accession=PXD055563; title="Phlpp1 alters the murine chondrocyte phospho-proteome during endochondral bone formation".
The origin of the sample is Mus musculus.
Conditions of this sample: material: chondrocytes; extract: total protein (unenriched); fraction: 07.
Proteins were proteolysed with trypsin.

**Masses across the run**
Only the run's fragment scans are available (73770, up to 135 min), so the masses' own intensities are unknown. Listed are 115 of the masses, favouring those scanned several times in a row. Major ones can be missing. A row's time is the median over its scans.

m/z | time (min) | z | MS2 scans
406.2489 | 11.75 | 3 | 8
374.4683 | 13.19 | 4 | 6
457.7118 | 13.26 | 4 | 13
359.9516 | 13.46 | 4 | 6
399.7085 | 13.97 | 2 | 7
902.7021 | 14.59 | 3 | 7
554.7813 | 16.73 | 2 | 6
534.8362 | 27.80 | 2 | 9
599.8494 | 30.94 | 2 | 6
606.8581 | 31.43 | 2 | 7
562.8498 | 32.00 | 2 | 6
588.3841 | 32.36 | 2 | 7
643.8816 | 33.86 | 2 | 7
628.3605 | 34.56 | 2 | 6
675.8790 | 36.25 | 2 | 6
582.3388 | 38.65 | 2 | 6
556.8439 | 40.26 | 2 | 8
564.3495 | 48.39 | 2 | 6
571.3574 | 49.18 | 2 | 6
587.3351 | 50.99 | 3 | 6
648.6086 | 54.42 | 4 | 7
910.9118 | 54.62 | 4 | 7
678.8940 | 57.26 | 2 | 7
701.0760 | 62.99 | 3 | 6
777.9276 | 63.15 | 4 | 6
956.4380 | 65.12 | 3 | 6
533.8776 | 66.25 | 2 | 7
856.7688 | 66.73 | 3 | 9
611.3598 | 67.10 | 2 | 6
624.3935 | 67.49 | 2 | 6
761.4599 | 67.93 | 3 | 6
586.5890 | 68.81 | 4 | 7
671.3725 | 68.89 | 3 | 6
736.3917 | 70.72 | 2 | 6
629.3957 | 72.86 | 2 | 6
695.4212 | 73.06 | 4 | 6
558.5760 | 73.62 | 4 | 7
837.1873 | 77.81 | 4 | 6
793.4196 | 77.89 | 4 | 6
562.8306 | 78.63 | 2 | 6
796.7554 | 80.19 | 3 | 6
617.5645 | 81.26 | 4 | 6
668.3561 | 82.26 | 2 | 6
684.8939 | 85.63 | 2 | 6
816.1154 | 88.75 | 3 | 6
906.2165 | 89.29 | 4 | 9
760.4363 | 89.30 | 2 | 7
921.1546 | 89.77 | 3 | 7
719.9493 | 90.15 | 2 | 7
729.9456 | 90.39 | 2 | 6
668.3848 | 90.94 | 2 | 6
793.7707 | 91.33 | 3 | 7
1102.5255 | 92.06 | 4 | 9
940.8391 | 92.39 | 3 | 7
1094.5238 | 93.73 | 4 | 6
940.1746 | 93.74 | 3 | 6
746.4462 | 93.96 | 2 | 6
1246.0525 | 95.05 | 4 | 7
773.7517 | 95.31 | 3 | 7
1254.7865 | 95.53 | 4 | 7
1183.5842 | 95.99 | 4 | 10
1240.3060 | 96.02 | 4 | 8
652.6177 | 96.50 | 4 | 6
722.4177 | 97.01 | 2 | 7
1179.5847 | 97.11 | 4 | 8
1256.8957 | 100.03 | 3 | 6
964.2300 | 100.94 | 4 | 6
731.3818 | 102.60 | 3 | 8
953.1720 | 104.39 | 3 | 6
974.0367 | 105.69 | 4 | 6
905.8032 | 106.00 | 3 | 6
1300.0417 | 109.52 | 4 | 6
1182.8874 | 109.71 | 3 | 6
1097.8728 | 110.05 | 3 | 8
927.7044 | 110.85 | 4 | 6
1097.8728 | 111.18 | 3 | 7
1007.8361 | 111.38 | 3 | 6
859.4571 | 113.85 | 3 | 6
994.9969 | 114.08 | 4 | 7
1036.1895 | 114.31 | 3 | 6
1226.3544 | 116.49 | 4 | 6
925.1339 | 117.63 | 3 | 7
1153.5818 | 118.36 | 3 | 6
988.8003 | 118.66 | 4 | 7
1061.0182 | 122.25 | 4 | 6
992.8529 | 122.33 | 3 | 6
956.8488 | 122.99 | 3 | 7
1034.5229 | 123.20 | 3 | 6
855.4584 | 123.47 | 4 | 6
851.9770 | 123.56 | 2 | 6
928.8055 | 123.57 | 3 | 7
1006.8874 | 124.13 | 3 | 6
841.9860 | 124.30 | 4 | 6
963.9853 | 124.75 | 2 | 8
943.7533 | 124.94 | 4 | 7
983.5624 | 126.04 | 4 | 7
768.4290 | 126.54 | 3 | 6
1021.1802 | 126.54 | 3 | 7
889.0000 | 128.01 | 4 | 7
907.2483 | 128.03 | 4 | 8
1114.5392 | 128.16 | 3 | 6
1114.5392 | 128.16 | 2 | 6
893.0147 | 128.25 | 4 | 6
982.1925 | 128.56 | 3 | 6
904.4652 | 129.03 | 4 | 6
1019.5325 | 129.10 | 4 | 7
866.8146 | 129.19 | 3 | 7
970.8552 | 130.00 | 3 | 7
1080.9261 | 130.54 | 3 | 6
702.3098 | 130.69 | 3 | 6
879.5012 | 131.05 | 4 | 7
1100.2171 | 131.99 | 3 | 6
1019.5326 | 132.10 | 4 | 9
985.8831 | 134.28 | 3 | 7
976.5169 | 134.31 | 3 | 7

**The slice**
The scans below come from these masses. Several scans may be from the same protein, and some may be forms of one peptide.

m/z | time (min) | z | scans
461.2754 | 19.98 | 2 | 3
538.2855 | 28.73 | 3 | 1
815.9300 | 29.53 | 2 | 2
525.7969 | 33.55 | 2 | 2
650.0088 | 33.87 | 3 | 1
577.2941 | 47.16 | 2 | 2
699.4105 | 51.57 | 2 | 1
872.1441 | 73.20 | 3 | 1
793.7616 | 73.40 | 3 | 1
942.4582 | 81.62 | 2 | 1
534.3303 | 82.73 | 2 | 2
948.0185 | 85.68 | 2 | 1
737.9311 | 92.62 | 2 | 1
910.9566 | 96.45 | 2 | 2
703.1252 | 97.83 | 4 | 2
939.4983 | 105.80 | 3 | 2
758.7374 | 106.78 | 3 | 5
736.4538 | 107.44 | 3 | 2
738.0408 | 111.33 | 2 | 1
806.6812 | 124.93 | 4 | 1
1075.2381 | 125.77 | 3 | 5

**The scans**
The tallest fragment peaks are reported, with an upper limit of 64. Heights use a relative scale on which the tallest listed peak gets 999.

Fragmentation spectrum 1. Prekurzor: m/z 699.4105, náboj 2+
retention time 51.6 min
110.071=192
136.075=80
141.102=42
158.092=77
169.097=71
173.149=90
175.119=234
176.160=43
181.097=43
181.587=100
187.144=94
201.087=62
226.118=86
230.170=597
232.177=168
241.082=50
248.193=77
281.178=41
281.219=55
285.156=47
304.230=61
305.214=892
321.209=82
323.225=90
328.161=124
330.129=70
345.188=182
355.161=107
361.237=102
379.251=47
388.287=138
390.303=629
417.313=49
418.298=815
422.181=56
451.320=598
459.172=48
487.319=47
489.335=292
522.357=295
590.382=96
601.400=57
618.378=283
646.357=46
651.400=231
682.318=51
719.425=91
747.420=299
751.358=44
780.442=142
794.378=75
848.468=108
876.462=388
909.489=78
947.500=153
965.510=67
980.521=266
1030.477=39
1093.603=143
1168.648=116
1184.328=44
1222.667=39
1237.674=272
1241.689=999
Peak identities:
451.320,y1
522.357,y2
651.400,y3
780.442,y4
909.489,y5
980.521,y6
418.298,b1
489.335,b2
618.378,b3
747.420,b4
876.462,b5
947.500,b6
390.303,a1
590.382,a3
719.425,a4
848.468,a5
201.087,int. AE
330.129,int. AEE
459.172,int. AEEE
305.214,intact tag
Putative peptide: [+304.2071]-IAEEEAK[+304.2071] - 0.99

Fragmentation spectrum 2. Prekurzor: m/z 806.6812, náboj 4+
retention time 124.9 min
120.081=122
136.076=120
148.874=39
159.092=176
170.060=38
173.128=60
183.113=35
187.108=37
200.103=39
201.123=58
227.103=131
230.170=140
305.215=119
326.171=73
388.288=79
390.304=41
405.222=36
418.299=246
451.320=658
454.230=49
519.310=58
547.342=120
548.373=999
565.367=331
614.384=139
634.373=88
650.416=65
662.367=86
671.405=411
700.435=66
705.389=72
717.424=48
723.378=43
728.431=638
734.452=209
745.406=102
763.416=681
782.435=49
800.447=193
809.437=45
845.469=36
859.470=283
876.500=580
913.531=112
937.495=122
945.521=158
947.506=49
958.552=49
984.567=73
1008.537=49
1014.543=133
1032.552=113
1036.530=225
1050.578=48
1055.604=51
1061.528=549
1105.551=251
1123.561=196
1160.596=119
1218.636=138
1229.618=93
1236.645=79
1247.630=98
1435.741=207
Peak identities:
451.320,y1
548.373,y2
734.452,y3
1032.552,y18 2+
418.299,b1
565.367,b2
728.431,b3
859.470,b4
1061.528,b6
1160.596,b7
1247.630,b8
717.424,y3-NH3
1229.618,b8-H2O
390.304,a1
700.435,a3
173.128,int. TV-CO
183.113,int. TV-H2O
187.108,int. VS
201.123,int. TV
227.103,int. PE
326.171,int. PEV
454.230,int. PEVGA
120.081,Imm-F
136.076,Imm-Y
159.092,Imm-W
305.215,intact tag
Putative peptide: [+304.2071]-LFYMSDVSAGGATVFPEVGASVWPK[+304.2071] - 0.90

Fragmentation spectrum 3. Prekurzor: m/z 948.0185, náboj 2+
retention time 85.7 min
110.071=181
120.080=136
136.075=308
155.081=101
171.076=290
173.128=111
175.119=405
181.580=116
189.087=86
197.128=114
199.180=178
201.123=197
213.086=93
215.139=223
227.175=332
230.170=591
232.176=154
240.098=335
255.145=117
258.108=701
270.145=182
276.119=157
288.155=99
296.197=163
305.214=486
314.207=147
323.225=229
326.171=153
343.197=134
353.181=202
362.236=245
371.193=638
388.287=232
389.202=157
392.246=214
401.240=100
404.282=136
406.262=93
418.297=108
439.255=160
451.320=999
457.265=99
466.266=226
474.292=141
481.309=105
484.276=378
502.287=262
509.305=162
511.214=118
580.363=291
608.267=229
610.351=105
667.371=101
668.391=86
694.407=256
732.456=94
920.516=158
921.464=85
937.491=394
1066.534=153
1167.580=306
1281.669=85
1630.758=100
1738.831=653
Peak identities:
451.320,y1
580.363,y2
694.407,y3
937.491,y5
1066.534,y6
1167.580,y7
189.087,b2
276.119,b3
389.202,b4
502.287,b5
171.076,b2-H2O
258.108,b3-H2O
371.193,b4-H2O
484.276,b5-H2O
474.292,a5
270.145,int. SSL-H2O
288.155,int. SSL
296.197,int. SLL-H2O
314.207,int. SLL
401.240,int. SSLL
457.265,int. ILTE
305.214,intact tag
Putative peptide: TSSLLILTENENEK[+304.2071] - 0.99

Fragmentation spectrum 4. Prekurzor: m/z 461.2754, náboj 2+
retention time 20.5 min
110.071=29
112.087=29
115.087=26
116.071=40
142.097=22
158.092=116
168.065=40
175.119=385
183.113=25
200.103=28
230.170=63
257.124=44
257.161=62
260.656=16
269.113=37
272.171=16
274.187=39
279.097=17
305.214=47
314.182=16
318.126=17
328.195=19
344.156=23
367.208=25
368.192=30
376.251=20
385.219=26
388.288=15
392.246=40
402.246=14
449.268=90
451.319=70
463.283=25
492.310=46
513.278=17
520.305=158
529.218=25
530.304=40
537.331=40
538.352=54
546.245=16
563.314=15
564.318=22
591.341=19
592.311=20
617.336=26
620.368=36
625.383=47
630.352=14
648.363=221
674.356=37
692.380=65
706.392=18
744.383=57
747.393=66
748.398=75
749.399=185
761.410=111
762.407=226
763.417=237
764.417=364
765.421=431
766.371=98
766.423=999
Peak identities:
175.119,y1
272.171,y2
392.246,b1
463.283,b2
520.305,b3
591.341,b4
648.363,b5
158.092,y1-NH3
630.352,b5-H2O
492.310,a3
620.368,a5
112.087,Imm-R-NH3
305.214,intact tag
Putative peptide: [+304.2071]-SAGAGPR picked at isotope +2 - 0.90

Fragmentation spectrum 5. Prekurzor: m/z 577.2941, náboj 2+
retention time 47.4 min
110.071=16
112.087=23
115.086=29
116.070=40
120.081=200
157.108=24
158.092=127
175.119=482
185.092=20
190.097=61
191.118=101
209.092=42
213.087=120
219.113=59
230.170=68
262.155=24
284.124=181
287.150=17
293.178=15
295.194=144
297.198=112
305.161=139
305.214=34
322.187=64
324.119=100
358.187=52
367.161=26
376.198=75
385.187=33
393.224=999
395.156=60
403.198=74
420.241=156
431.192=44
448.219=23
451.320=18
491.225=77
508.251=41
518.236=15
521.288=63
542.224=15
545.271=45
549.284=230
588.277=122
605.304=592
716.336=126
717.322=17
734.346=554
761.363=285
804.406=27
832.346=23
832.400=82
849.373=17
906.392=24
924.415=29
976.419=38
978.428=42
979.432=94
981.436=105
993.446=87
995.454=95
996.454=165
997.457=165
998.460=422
Peak identities:
175.119,y1
322.187,y2
393.224,y3
508.251,y4
605.304,y5
734.346,y6
420.241,b1
549.284,b2
761.363,b4
832.400,b5
157.108,y1-H2O
158.092,y1-NH3
305.161,y2-NH3
376.198,y3-NH3
491.225,y4-NH3
588.277,y5-NH3
716.336,y6-H2O
717.322,y6-NH3
521.288,a2
804.406,a5
185.092,int. PD-CO
191.118,int. AF-CO
213.087,int. PD
219.113,int. AF
284.124,int. PDA
431.192,int. PDAF
112.087,Imm-R-NH3
120.081,Imm-F
305.214,intact tag
Putative peptide: [+304.2071]-DEPDAFR - 0.99

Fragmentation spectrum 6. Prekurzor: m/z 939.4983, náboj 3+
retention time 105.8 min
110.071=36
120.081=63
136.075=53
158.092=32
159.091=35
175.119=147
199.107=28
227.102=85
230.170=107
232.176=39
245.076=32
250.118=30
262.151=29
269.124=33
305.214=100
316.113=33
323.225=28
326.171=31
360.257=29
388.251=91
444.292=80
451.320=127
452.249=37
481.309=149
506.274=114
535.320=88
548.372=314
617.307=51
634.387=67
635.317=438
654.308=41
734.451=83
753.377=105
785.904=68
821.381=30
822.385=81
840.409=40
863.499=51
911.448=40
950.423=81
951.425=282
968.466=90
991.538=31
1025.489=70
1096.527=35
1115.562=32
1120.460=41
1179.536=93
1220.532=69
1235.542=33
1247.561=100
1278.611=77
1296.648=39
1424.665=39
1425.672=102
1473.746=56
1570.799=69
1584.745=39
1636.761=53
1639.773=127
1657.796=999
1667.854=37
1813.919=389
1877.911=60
Relative to scan 2, this peptide measures about 407.22 Da lighter. The peaks in common include scan 2's y1, y2 and y3. Shifted by that mass: scan 2's b4 to 452.249 (b1 here), b6 to 654.308 (b3 here), b7 to 753.377 (b4 here), b8 to 840.409 (b5 here).
Peak identities:
451.320,y1
548.372,y2
734.451,y3
452.249,b1
654.308,b3
753.377,b4
840.409,b5
911.448,b6
968.466,b7
1025.489,b8
1096.527,b9
1296.648,b11
326.171,int. PEV
120.081,Imm-F
159.091,Imm-W
305.214,intact tag
Putative peptide: [+304.2071]-M[+15.9949]SDVSAGGATVFPEVGASVWPK[+304.2071] - 0.99

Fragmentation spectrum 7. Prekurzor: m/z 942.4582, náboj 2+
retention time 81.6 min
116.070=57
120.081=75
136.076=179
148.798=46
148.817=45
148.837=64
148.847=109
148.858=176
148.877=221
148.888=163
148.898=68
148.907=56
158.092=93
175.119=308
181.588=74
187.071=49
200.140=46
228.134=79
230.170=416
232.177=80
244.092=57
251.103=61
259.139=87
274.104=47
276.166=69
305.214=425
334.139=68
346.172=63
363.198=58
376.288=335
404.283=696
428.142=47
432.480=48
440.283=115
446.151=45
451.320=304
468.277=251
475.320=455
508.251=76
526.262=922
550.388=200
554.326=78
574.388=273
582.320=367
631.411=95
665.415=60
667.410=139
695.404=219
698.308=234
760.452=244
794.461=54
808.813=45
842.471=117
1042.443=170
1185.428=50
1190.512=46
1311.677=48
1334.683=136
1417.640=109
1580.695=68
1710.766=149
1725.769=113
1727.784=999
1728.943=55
Peak identities:
175.119,y1
276.166,y2
363.198,y3
526.262,y4
698.308,y6
1042.443,y10
468.277,b1
582.320,b2
695.404,b3
842.471,b4
158.092,y1-NH3
259.139,y2-NH3
346.172,y3-NH3
508.251,y4-H2O
440.283,a1
554.326,a2
667.410,a3
244.092,int. GEG
274.104,int. SGE
120.081,Imm-F
136.076,Imm-Y
305.214,intact tag
Putative peptide: [+304.2071]-YNLFASGEGDYSTR - 0.99

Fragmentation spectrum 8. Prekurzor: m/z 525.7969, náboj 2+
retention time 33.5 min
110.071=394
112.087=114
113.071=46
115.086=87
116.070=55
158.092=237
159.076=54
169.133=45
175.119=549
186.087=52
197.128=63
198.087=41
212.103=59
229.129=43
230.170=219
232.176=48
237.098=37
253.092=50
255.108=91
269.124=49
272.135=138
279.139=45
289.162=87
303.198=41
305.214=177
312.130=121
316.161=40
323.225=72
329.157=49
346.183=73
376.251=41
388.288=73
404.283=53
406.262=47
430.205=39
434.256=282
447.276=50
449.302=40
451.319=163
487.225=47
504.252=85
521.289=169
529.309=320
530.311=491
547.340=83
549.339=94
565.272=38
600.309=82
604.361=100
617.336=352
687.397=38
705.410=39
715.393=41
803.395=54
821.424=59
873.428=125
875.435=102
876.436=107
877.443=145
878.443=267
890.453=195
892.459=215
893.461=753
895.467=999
Peak identities:
175.119,y1
289.162,y2
346.183,y3
504.252,y5
617.336,y6
434.256,b1
547.340,b2
604.361,b3
705.410,b4
158.092,y1-NH3
272.135,y2-NH3
329.157,y3-NH3
430.205,y4-NH3
487.225,y5-NH3
600.309,y6-NH3
687.397,b4-H2O
406.262,a1
112.087,Imm-R-NH3
305.214,intact tag
Putative peptide: [+304.2071]-ELGTGNR - 0.99

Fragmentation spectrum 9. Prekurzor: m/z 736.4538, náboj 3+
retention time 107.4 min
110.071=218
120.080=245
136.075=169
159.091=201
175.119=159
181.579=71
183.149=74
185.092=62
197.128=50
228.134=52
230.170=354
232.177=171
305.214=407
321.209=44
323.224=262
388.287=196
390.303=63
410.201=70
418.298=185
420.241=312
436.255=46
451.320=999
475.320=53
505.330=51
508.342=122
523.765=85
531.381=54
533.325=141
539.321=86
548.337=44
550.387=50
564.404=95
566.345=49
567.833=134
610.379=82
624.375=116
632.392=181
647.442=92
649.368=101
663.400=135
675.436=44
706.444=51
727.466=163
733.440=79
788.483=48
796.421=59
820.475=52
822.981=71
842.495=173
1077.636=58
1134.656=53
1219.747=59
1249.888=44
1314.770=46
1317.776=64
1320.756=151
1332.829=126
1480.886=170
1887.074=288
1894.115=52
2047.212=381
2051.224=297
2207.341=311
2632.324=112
Peak identities:
451.320,y1
564.404,y2
727.466,y3
842.495,y4
788.483,y8 2+
420.241,b1
533.325,b2
632.392,b3
733.440,b4
820.475,b5
1480.886,b8
505.330,a2
2207.341,parent
136.075,Imm-Y
305.214,intact tag
Putative peptide: [+304.2071]-DLVTSLK[+304.2071]DYIK[+304.2071] - 0.99

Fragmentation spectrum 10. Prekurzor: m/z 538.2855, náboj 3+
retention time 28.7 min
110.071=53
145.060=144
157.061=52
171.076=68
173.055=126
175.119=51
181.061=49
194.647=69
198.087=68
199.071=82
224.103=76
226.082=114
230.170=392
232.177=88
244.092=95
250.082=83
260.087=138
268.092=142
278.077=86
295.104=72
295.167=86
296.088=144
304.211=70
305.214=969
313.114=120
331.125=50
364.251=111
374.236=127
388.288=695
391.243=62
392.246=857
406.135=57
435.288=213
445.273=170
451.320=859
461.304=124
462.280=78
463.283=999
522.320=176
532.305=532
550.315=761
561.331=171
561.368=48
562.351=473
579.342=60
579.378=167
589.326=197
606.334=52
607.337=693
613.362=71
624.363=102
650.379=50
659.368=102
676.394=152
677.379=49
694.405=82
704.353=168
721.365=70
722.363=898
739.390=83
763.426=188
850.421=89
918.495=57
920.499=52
Peak identities: none
Putative peptide: unidentified

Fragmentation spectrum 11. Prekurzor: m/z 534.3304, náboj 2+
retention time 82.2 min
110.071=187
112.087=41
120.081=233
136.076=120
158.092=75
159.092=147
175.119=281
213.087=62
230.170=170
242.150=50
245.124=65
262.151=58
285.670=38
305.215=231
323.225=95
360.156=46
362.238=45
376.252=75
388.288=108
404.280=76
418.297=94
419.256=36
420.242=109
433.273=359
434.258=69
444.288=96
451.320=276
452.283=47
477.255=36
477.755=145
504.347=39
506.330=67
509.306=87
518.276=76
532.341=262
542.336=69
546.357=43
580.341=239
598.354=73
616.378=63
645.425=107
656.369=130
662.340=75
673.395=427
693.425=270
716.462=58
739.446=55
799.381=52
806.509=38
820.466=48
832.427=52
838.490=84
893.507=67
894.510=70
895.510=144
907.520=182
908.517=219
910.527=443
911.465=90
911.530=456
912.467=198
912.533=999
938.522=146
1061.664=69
Peak identities:
175.119,y1
262.151,y2
616.378,y6
452.283,b1
509.306,b2
580.341,b3
693.425,b4
806.509,b5
158.092,y1-NH3
245.124,y2-NH3
112.087,Imm-R-NH3
120.081,Imm-F
305.215,intact tag
Putative peptide: [+304.2071]-FGALISR - 0.95

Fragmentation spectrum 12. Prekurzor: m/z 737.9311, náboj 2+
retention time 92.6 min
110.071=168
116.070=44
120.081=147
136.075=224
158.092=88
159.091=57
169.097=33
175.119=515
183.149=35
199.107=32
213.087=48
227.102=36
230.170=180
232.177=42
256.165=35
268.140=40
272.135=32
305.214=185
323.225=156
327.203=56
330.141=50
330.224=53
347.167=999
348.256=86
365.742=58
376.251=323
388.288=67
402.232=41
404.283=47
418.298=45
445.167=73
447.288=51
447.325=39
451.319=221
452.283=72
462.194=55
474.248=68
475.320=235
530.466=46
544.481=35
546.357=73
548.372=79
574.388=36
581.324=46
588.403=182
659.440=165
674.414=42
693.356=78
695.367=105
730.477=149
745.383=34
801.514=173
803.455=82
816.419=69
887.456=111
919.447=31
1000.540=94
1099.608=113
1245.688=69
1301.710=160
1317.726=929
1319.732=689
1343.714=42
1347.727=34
Peak identities:
175.119,y1
347.167,y3
462.194,y4
745.383,y7
816.419,y8
887.456,y9
1000.540,y10
1099.608,y11
376.251,b1
475.320,b2
588.403,b3
659.440,b4
730.477,b5
801.514,b6
158.092,y1-NH3
272.135,y2-H2O
330.141,y3-NH3
445.167,y4-NH3
348.256,a1
447.325,a2
256.165,int. LAA
327.203,int. LAAA
305.214,intact tag
Putative peptide: [+304.2071]-AVLAAAIVDGDR - 0.99

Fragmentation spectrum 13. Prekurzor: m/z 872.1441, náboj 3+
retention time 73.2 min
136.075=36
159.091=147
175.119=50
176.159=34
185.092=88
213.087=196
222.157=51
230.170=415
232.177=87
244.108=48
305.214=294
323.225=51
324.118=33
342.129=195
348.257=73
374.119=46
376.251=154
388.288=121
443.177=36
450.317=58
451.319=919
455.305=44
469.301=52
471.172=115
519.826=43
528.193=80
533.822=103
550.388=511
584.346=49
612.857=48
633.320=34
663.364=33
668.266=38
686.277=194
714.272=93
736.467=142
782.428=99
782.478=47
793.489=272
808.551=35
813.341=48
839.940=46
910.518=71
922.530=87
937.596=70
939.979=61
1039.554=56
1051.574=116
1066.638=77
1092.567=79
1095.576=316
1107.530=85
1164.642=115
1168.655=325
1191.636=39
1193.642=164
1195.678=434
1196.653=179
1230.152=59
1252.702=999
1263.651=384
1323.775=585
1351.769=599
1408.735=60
Peak identities:
451.319,y1
550.388,y2
736.467,y3
793.489,y4
922.530,y5
1051.574,y6
1263.651,y8
376.251,b1
808.551,b2
937.596,b3
469.301,b3 2+
1066.638,b4
533.822,b4 2+
1195.678,b5
1252.702,b6
1351.769,b7
782.428,b9 2+
939.979,b12 2+
348.257,a1
1323.775,a7
185.092,int. PD-CO
213.087,int. PD
244.108,int. GW
324.118,int. PDE-H2O
342.129,int. PDE
374.119,int. DEE
471.172,int. PDEE
528.193,int. PDEEG
714.272,int. PDEEGW
159.091,Imm-W
305.214,intact tag
Putative peptide: [+304.2071]-AK[+304.2071]EEEGVPDEEGWVK[+304.2071] - 0.99

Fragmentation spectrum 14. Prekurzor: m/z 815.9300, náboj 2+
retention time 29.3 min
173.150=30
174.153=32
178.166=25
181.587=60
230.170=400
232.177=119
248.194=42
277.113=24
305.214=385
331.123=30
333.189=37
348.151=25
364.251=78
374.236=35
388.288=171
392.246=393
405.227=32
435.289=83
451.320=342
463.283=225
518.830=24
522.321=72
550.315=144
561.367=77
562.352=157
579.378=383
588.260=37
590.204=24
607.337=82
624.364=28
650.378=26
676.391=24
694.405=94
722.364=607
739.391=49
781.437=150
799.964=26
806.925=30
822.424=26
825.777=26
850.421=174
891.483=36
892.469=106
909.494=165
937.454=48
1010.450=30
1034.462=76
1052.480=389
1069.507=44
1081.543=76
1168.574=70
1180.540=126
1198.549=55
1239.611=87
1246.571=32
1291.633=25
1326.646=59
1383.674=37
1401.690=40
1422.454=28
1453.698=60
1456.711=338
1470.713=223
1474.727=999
Peak identities:
451.320,y1
579.378,y2
694.405,y3
781.437,y4
909.494,y5
1081.543,y7
1168.574,y8
1239.611,y9
392.246,b1
463.283,b2
550.315,b3
607.337,b4
722.364,b5
850.421,b6
937.454,b7
1052.480,b8
1180.540,b9
561.367,y2-H2O
562.352,y2-NH3
676.391,y3-H2O
891.483,y5-H2O
892.469,y5-NH3
1034.462,b8-H2O
364.251,a1
435.289,a2
522.321,a3
822.424,a6
806.925,parent-H2O 2+
331.123,int. DQS
305.214,intact tag
Putative peptide: [+304.2071]-SASGDQSDQK[+304.2071] - 0.99

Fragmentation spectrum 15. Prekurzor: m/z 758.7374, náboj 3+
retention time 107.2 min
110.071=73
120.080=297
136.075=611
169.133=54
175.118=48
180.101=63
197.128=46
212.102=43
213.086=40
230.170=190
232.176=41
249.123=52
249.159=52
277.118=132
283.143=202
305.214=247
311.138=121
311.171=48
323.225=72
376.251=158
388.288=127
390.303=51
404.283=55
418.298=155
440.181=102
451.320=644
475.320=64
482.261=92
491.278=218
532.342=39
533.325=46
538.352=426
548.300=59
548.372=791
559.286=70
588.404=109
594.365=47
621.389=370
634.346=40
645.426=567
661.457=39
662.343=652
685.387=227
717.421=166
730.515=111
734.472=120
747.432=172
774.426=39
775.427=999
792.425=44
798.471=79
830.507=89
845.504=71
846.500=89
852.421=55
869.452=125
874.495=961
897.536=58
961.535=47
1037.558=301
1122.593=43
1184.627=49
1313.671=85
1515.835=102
Peak identities:
451.320,y1
538.352,y2
685.387,y3
798.471,y4
961.535,y5
376.251,b1
491.278,b2
548.300,b3
662.343,b4
775.427,b5
874.495,b6
1037.558,b7
1184.627,b8
1313.671,b9
621.389,y3-CH4SO
734.472,y4-CH4SO
897.536,y5-CH4SO
634.346,a4
747.432,a5
846.500,a6
249.123,int. FE-CO
277.118,int. FE
283.143,int. YF-CO
311.138,int. YF
440.181,int. YFE
120.080,Imm-F
136.075,Imm-Y
305.214,intact tag
Putative peptide: [+304.2071]-AN[+0.9840]GNLVYFEYIM[+15.9949]SK[+304.2071] - 0.99

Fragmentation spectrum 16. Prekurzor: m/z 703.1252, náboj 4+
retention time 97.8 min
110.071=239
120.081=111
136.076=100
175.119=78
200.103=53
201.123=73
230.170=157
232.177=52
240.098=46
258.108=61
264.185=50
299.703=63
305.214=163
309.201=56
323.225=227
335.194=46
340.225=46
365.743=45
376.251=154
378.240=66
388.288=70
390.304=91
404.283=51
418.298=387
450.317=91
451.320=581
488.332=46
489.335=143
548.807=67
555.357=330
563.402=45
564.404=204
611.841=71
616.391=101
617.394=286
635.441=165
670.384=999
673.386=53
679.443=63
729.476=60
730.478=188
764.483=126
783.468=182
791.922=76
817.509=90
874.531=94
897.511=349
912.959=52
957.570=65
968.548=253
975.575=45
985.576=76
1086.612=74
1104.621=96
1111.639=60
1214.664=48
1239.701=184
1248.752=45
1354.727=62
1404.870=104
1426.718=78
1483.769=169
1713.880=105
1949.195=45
Peak identities:
175.119,y1
376.251,b1
617.394,b4
730.478,b5
817.509,b6
874.531,b7
200.103,y4-NH3 2+
305.214,intact tag
Putative peptide: [+304.2071]-AAAVLSGASAGSPAGAPGGPGGLSAVGSGPR picked at isotope +1 - 0.60 / [+304.2071]-LQALMM[+15.9949]EC[+57.0215]WDTK[+304.2071]PEK[+304.2071] picked at isotope +1 - 0.05 / anything else - 0.35

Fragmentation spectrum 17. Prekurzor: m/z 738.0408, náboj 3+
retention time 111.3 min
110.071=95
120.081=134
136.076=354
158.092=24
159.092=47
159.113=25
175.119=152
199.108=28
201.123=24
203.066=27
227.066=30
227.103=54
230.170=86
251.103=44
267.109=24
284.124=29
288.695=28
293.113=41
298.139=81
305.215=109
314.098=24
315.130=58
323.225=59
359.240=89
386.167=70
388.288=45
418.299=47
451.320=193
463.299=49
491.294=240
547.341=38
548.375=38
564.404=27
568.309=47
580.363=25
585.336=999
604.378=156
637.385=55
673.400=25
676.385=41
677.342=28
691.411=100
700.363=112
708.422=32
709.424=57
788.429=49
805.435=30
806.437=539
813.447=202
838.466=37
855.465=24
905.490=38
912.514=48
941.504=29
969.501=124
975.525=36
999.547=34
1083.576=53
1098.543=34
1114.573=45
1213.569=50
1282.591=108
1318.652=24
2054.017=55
Peak identities:
175.119,y1
359.240,y3
585.336,y5
700.363,y6
813.447,y7
912.514,y8
999.547,y9
1114.573,y10
491.294,b1
604.378,b2
691.411,b3
806.437,b4
969.501,b5
1098.543,b6
1213.569,b7
158.092,y1-NH3
568.309,y5-NH3
673.400,b3-H2O
788.429,b4-H2O
1282.591,b8-H2O
463.299,a1
941.504,a5
199.108,int. PE-CO
201.123,int. IS
203.066,int. SD
227.103,int. PE
293.113,int. YE
298.139,int. PEA
136.076,Imm-Y
159.092,Imm-W
305.215,intact tag
Putative peptide: [+304.2071]-WISDYEDSVLDPEALR - 0.99

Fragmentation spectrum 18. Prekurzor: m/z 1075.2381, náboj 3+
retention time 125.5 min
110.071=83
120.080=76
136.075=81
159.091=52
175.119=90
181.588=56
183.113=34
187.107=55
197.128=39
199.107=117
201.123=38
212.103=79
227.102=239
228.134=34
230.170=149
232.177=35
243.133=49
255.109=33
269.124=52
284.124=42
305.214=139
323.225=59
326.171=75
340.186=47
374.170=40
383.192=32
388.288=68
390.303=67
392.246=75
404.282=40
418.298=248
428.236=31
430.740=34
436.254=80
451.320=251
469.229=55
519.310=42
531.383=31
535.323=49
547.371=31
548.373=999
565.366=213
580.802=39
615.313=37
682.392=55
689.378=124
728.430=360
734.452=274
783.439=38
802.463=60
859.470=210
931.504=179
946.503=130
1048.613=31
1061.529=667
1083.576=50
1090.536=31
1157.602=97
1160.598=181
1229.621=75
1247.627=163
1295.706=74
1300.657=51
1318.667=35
The same neutral mass as scan 2, at another charge. Shared peaks include that scan's b3, b4, b6, b7, b8, y1, y2 and y3.
Peak identities:
451.320,y1
548.373,y2
734.452,y3
1048.613,y7
418.298,b1
565.366,b2
728.430,b3
859.470,b4
946.503,b5
1061.529,b6
1160.598,b7
1247.627,b8
1318.667,b9
1229.621,b8-H2O
1300.657,b9-H2O
390.303,a1
183.113,int. TV-H2O
187.107,int. VS
199.107,int. PE-CO
201.123,int. TV
227.102,int. PE
228.134,int. VGA
326.171,int. PEV
374.170,int. FPE
383.192,int. PEVG
120.080,Imm-F
136.075,Imm-Y
159.091,Imm-W
305.214,intact tag
Putative peptide: [+304.2071]-LFYMSDVSAGGATVFPEVGASVWPK[+304.2071] - 0.99

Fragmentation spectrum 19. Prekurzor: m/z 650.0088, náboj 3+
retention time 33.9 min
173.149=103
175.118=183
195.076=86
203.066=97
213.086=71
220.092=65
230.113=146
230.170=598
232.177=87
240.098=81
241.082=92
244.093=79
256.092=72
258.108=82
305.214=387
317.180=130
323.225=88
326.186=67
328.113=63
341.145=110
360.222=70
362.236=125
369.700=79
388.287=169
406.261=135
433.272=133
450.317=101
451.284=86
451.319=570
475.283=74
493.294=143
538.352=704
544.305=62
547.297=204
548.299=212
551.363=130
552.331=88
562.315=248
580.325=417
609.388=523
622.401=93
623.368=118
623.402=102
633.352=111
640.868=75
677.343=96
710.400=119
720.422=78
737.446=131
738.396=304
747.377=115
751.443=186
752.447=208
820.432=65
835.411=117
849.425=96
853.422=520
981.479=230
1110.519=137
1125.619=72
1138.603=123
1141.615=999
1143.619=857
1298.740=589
Peak identities:
451.319,y1
538.352,y2
609.388,y3
737.446,y4
548.299,y7 2+
406.261,b1
493.294,b2
580.325,b3
738.396,b5
853.422,b6
981.479,b7
1110.519,b8
720.422,y4-NH3
360.222,y4-H2O 2+
475.283,b2-H2O
562.315,b3-H2O
633.352,b4-H2O
835.411,b6-H2O
552.331,a3
710.400,a5
305.214,intact tag
Putative peptide: [+304.2071]-TSSASDQETQASK[+304.2071] - 0.99

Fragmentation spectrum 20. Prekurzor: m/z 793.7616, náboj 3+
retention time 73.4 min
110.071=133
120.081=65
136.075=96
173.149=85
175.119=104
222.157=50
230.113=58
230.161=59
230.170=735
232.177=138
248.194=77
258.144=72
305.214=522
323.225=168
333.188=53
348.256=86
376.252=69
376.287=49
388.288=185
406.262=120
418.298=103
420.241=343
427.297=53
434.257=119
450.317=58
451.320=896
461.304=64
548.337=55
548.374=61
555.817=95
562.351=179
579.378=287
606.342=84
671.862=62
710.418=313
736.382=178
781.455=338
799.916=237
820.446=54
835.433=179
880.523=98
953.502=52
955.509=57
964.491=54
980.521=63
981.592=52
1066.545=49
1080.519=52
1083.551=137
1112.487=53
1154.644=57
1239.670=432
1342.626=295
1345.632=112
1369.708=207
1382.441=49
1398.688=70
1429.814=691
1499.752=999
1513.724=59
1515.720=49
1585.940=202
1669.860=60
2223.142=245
Peak identities:
451.320,y1
579.378,y2
710.418,y3
781.455,y4
880.523,y5
1398.688,y9
980.521,y11 2+
420.241,b1
981.592,b3
555.817,b4 2+
1239.670,b5
1499.752,b7
799.916,b8 2+
1669.860,b9
835.433,b9 2+
562.351,y2-NH3
305.214,intact tag
Putative peptide: [+304.2071]-DK[+304.2071]EEEMEVAMQK[+304.2071] - 0.99

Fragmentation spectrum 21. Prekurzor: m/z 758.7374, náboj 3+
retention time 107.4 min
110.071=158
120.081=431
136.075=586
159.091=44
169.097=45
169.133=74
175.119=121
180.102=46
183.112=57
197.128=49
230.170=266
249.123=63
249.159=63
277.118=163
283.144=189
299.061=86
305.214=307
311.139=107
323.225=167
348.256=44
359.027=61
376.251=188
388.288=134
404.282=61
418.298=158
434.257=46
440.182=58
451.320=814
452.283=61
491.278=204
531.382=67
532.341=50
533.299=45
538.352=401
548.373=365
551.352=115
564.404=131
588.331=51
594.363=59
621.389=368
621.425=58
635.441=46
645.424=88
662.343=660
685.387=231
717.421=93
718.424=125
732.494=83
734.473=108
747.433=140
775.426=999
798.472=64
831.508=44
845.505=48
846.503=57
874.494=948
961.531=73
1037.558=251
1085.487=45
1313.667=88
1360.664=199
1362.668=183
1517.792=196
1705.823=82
Same precursor as scan 15 and at about the same time. The peaks in common include that scan's b6, b7, b9, y1, y2, y3, y4 and y5.
Peak identities:
451.320,y1
538.352,y2
685.387,y3
798.472,y4
961.531,y5
376.251,b1
491.278,b2
662.343,b4
775.426,b5
874.494,b6
1037.558,b7
1313.667,b9
621.389,y3-CH4SO
734.473,y4-CH4SO
348.256,a1
747.433,a5
846.503,a6
249.123,int. FE-CO
277.118,int. FE
283.144,int. YF-CO
311.139,int. YF
440.182,int. YFE
120.081,Imm-F
136.075,Imm-Y
305.214,intact tag
Putative peptide: [+304.2071]-AN[+0.9840]GNLVYFEYIM[+15.9949]SK[+304.2071] - 0.98

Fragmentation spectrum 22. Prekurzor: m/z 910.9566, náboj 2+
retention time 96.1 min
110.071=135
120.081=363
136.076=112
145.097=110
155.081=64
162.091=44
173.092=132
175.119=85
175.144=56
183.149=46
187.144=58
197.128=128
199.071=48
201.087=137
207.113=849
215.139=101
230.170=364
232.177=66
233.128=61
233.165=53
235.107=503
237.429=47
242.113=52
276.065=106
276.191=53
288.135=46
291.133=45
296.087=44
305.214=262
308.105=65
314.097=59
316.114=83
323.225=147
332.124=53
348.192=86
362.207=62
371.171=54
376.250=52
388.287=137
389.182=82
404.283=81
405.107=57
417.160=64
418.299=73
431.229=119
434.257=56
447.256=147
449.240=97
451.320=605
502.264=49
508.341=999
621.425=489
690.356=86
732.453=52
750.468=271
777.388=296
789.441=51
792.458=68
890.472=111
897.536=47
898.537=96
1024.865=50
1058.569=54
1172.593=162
Peak identities:
451.320,y1
508.341,y2
621.425,y3
750.468,y4
897.536,y5
1172.593,y7
235.107,b2
348.192,b3
449.240,b4
732.453,y4-H2O
431.229,b4-H2O
502.264,b5-H2O
207.113,a2
145.097,int. TA-CO
155.081,int. TA-H2O
173.092,int. TA
187.144,int. LT-CO
197.128,int. LT-H2O
201.087,int. AE
215.139,int. LT
276.065,int. DC[+57.0215]
308.105,int. C[+57.0215]F
316.114,int. AED
362.207,int. FLT
405.107,int. EDC[+57.0215]
417.160,int. TAED
120.081,Imm-F
305.214,intact tag
Putative peptide: SFLTAEDC[+57.0215]FELGK[+304.2071] - 0.99

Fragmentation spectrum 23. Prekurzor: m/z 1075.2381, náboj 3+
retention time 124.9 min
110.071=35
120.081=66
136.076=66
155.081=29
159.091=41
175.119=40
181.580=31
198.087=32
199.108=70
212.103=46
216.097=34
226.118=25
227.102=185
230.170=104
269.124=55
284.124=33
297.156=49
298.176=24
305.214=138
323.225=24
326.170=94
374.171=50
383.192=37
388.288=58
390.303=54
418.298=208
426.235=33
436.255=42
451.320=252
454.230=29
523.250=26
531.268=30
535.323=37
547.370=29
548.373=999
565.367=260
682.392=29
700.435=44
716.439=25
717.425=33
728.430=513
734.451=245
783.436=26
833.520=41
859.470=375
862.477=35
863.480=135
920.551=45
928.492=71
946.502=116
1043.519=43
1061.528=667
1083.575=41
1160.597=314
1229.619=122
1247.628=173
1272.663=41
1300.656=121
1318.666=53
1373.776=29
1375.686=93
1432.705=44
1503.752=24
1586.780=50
Same precursor as scan 18. Recurring here: that scan's b5, b6, b7, b8, b9, y1, y2 and y3.
Peak identities:
451.320,y1
548.373,y2
734.451,y3
833.520,y4
920.551,y5
1373.776,y10
418.298,b1
565.367,b2
728.430,b3
859.470,b4
946.502,b5
1061.528,b6
1160.597,b7
1247.628,b8
1318.666,b9
1375.686,b10
1432.705,b11
1503.752,b12
716.439,y3-H2O
717.425,y3-NH3
928.492,b5-H2O
1043.519,b6-H2O
1229.619,b8-H2O
1300.656,b9-H2O
1586.780,b13-H2O
390.303,a1
700.435,a3
198.087,int. SAG-H2O
199.108,int. PE-CO
216.097,int. SAG
227.102,int. PE
326.170,int. PEV
374.171,int. FPE
383.192,int. PEVG
454.230,int. PEVGA
120.081,Imm-F
136.076,Imm-Y
159.091,Imm-W
305.214,intact tag
Putative peptide: [+304.2071]-LFYMSDVSAGGATVFPEVGASVWPK[+304.2071] - 0.99

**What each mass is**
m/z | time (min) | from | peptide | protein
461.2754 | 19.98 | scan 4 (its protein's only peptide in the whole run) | [+304.2071]-SAGAGPR picked at isotope +2 | Prr36 (rests on one peptide)
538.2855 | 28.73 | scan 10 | unlabelled | -
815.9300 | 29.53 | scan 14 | [+304.2071]-SASGDQSDQK[+304.2071] | P4ha1
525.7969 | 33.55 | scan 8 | [+304.2071]-ELGTGNR | P4ha1
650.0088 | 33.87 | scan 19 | [+304.2071]-TSSASDQETQASK[+304.2071] | Cdc42bpb
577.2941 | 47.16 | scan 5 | [+304.2071]-DEPDAFR | P4ha1
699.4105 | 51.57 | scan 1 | [+304.2071]-IAEEEAK[+304.2071] | Rrp7a
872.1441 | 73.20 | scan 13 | [+304.2071]-AK[+304.2071]EEEGVPDEEGWVK[+304.2071] | Rrp7a
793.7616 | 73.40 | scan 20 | [+304.2071]-DK[+304.2071]EEEMEVAMQK[+304.2071] | Cdc42bpb
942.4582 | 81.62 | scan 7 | [+304.2071]-YNLFASGEGDYSTR | P4ha1
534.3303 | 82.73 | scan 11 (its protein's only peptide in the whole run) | [+304.2071]-FGALISR | Pelp1 (rests on one peptide)
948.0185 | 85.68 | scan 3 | TSSLLILTENENEK[+304.2071] | Cdc42bpb
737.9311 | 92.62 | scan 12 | [+304.2071]-AVLAAAIVDGDR | Cdc42bpb
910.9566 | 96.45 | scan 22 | SFLTAEDC[+57.0215]FELGK[+304.2071] | P4ha1
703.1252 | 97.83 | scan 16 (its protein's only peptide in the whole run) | [+304.2071]-AAAVLSGASAGSPAGAPGGPGGLSAVGSGPR picked at isotope +1 (uncertain) | Pelp1, if the peptide is right (rests on one peptide)
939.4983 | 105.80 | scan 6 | [+304.2071]-M[+15.9949]SDVSAGGATVFPEVGASVWPK[+304.2071] | P4ha1
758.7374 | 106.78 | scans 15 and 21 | [+304.2071]-AN[+0.9840]GNLVYFEYIM[+15.9949]SK[+304.2071] | P4ha1
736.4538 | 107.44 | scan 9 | [+304.2071]-DLVTSLK[+304.2071]DYIK[+304.2071] | P4ha1
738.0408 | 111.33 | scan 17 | [+304.2071]-WISDYEDSVLDPEALR | Rrp7a
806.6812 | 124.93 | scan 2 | [+304.2071]-LFYMSDVSAGGATVFPEVGASVWPK[+304.2071] | P4ha1
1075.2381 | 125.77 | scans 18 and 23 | [+304.2071]-LFYMSDVSAGGATVFPEVGASVWPK[+304.2071] | P4ha1

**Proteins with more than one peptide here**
- Scans 1, 13 and 17: 3 peptides of Ribosomal RNA-processing protein 7 homolog A (Rrp7a, Q9D1C9). These scans cover residues 155-170 and 184-205 of its 280 residues.
- Scans 2, 5, 6, 7, 8, 9, 14, 15, 18, 21, 22 and 23: 9 peptides of Prolyl 4-hydroxylase subunit alpha-1 (P4ha1, Q60715). These scans cover residues 37-47, 160-172, 241-254, 261-270, 436-449, 454-478 and 486-499 of its 534 residues.
- Scans 3, 12, 19 and 20: 4 peptides of Serine/threonine-protein kinase MRCK beta (Cdc42bpb, Q7TT50). These scans cover residues 600-611, 968-980, 1190-1203 and 1243-1254 of its 1713 residues.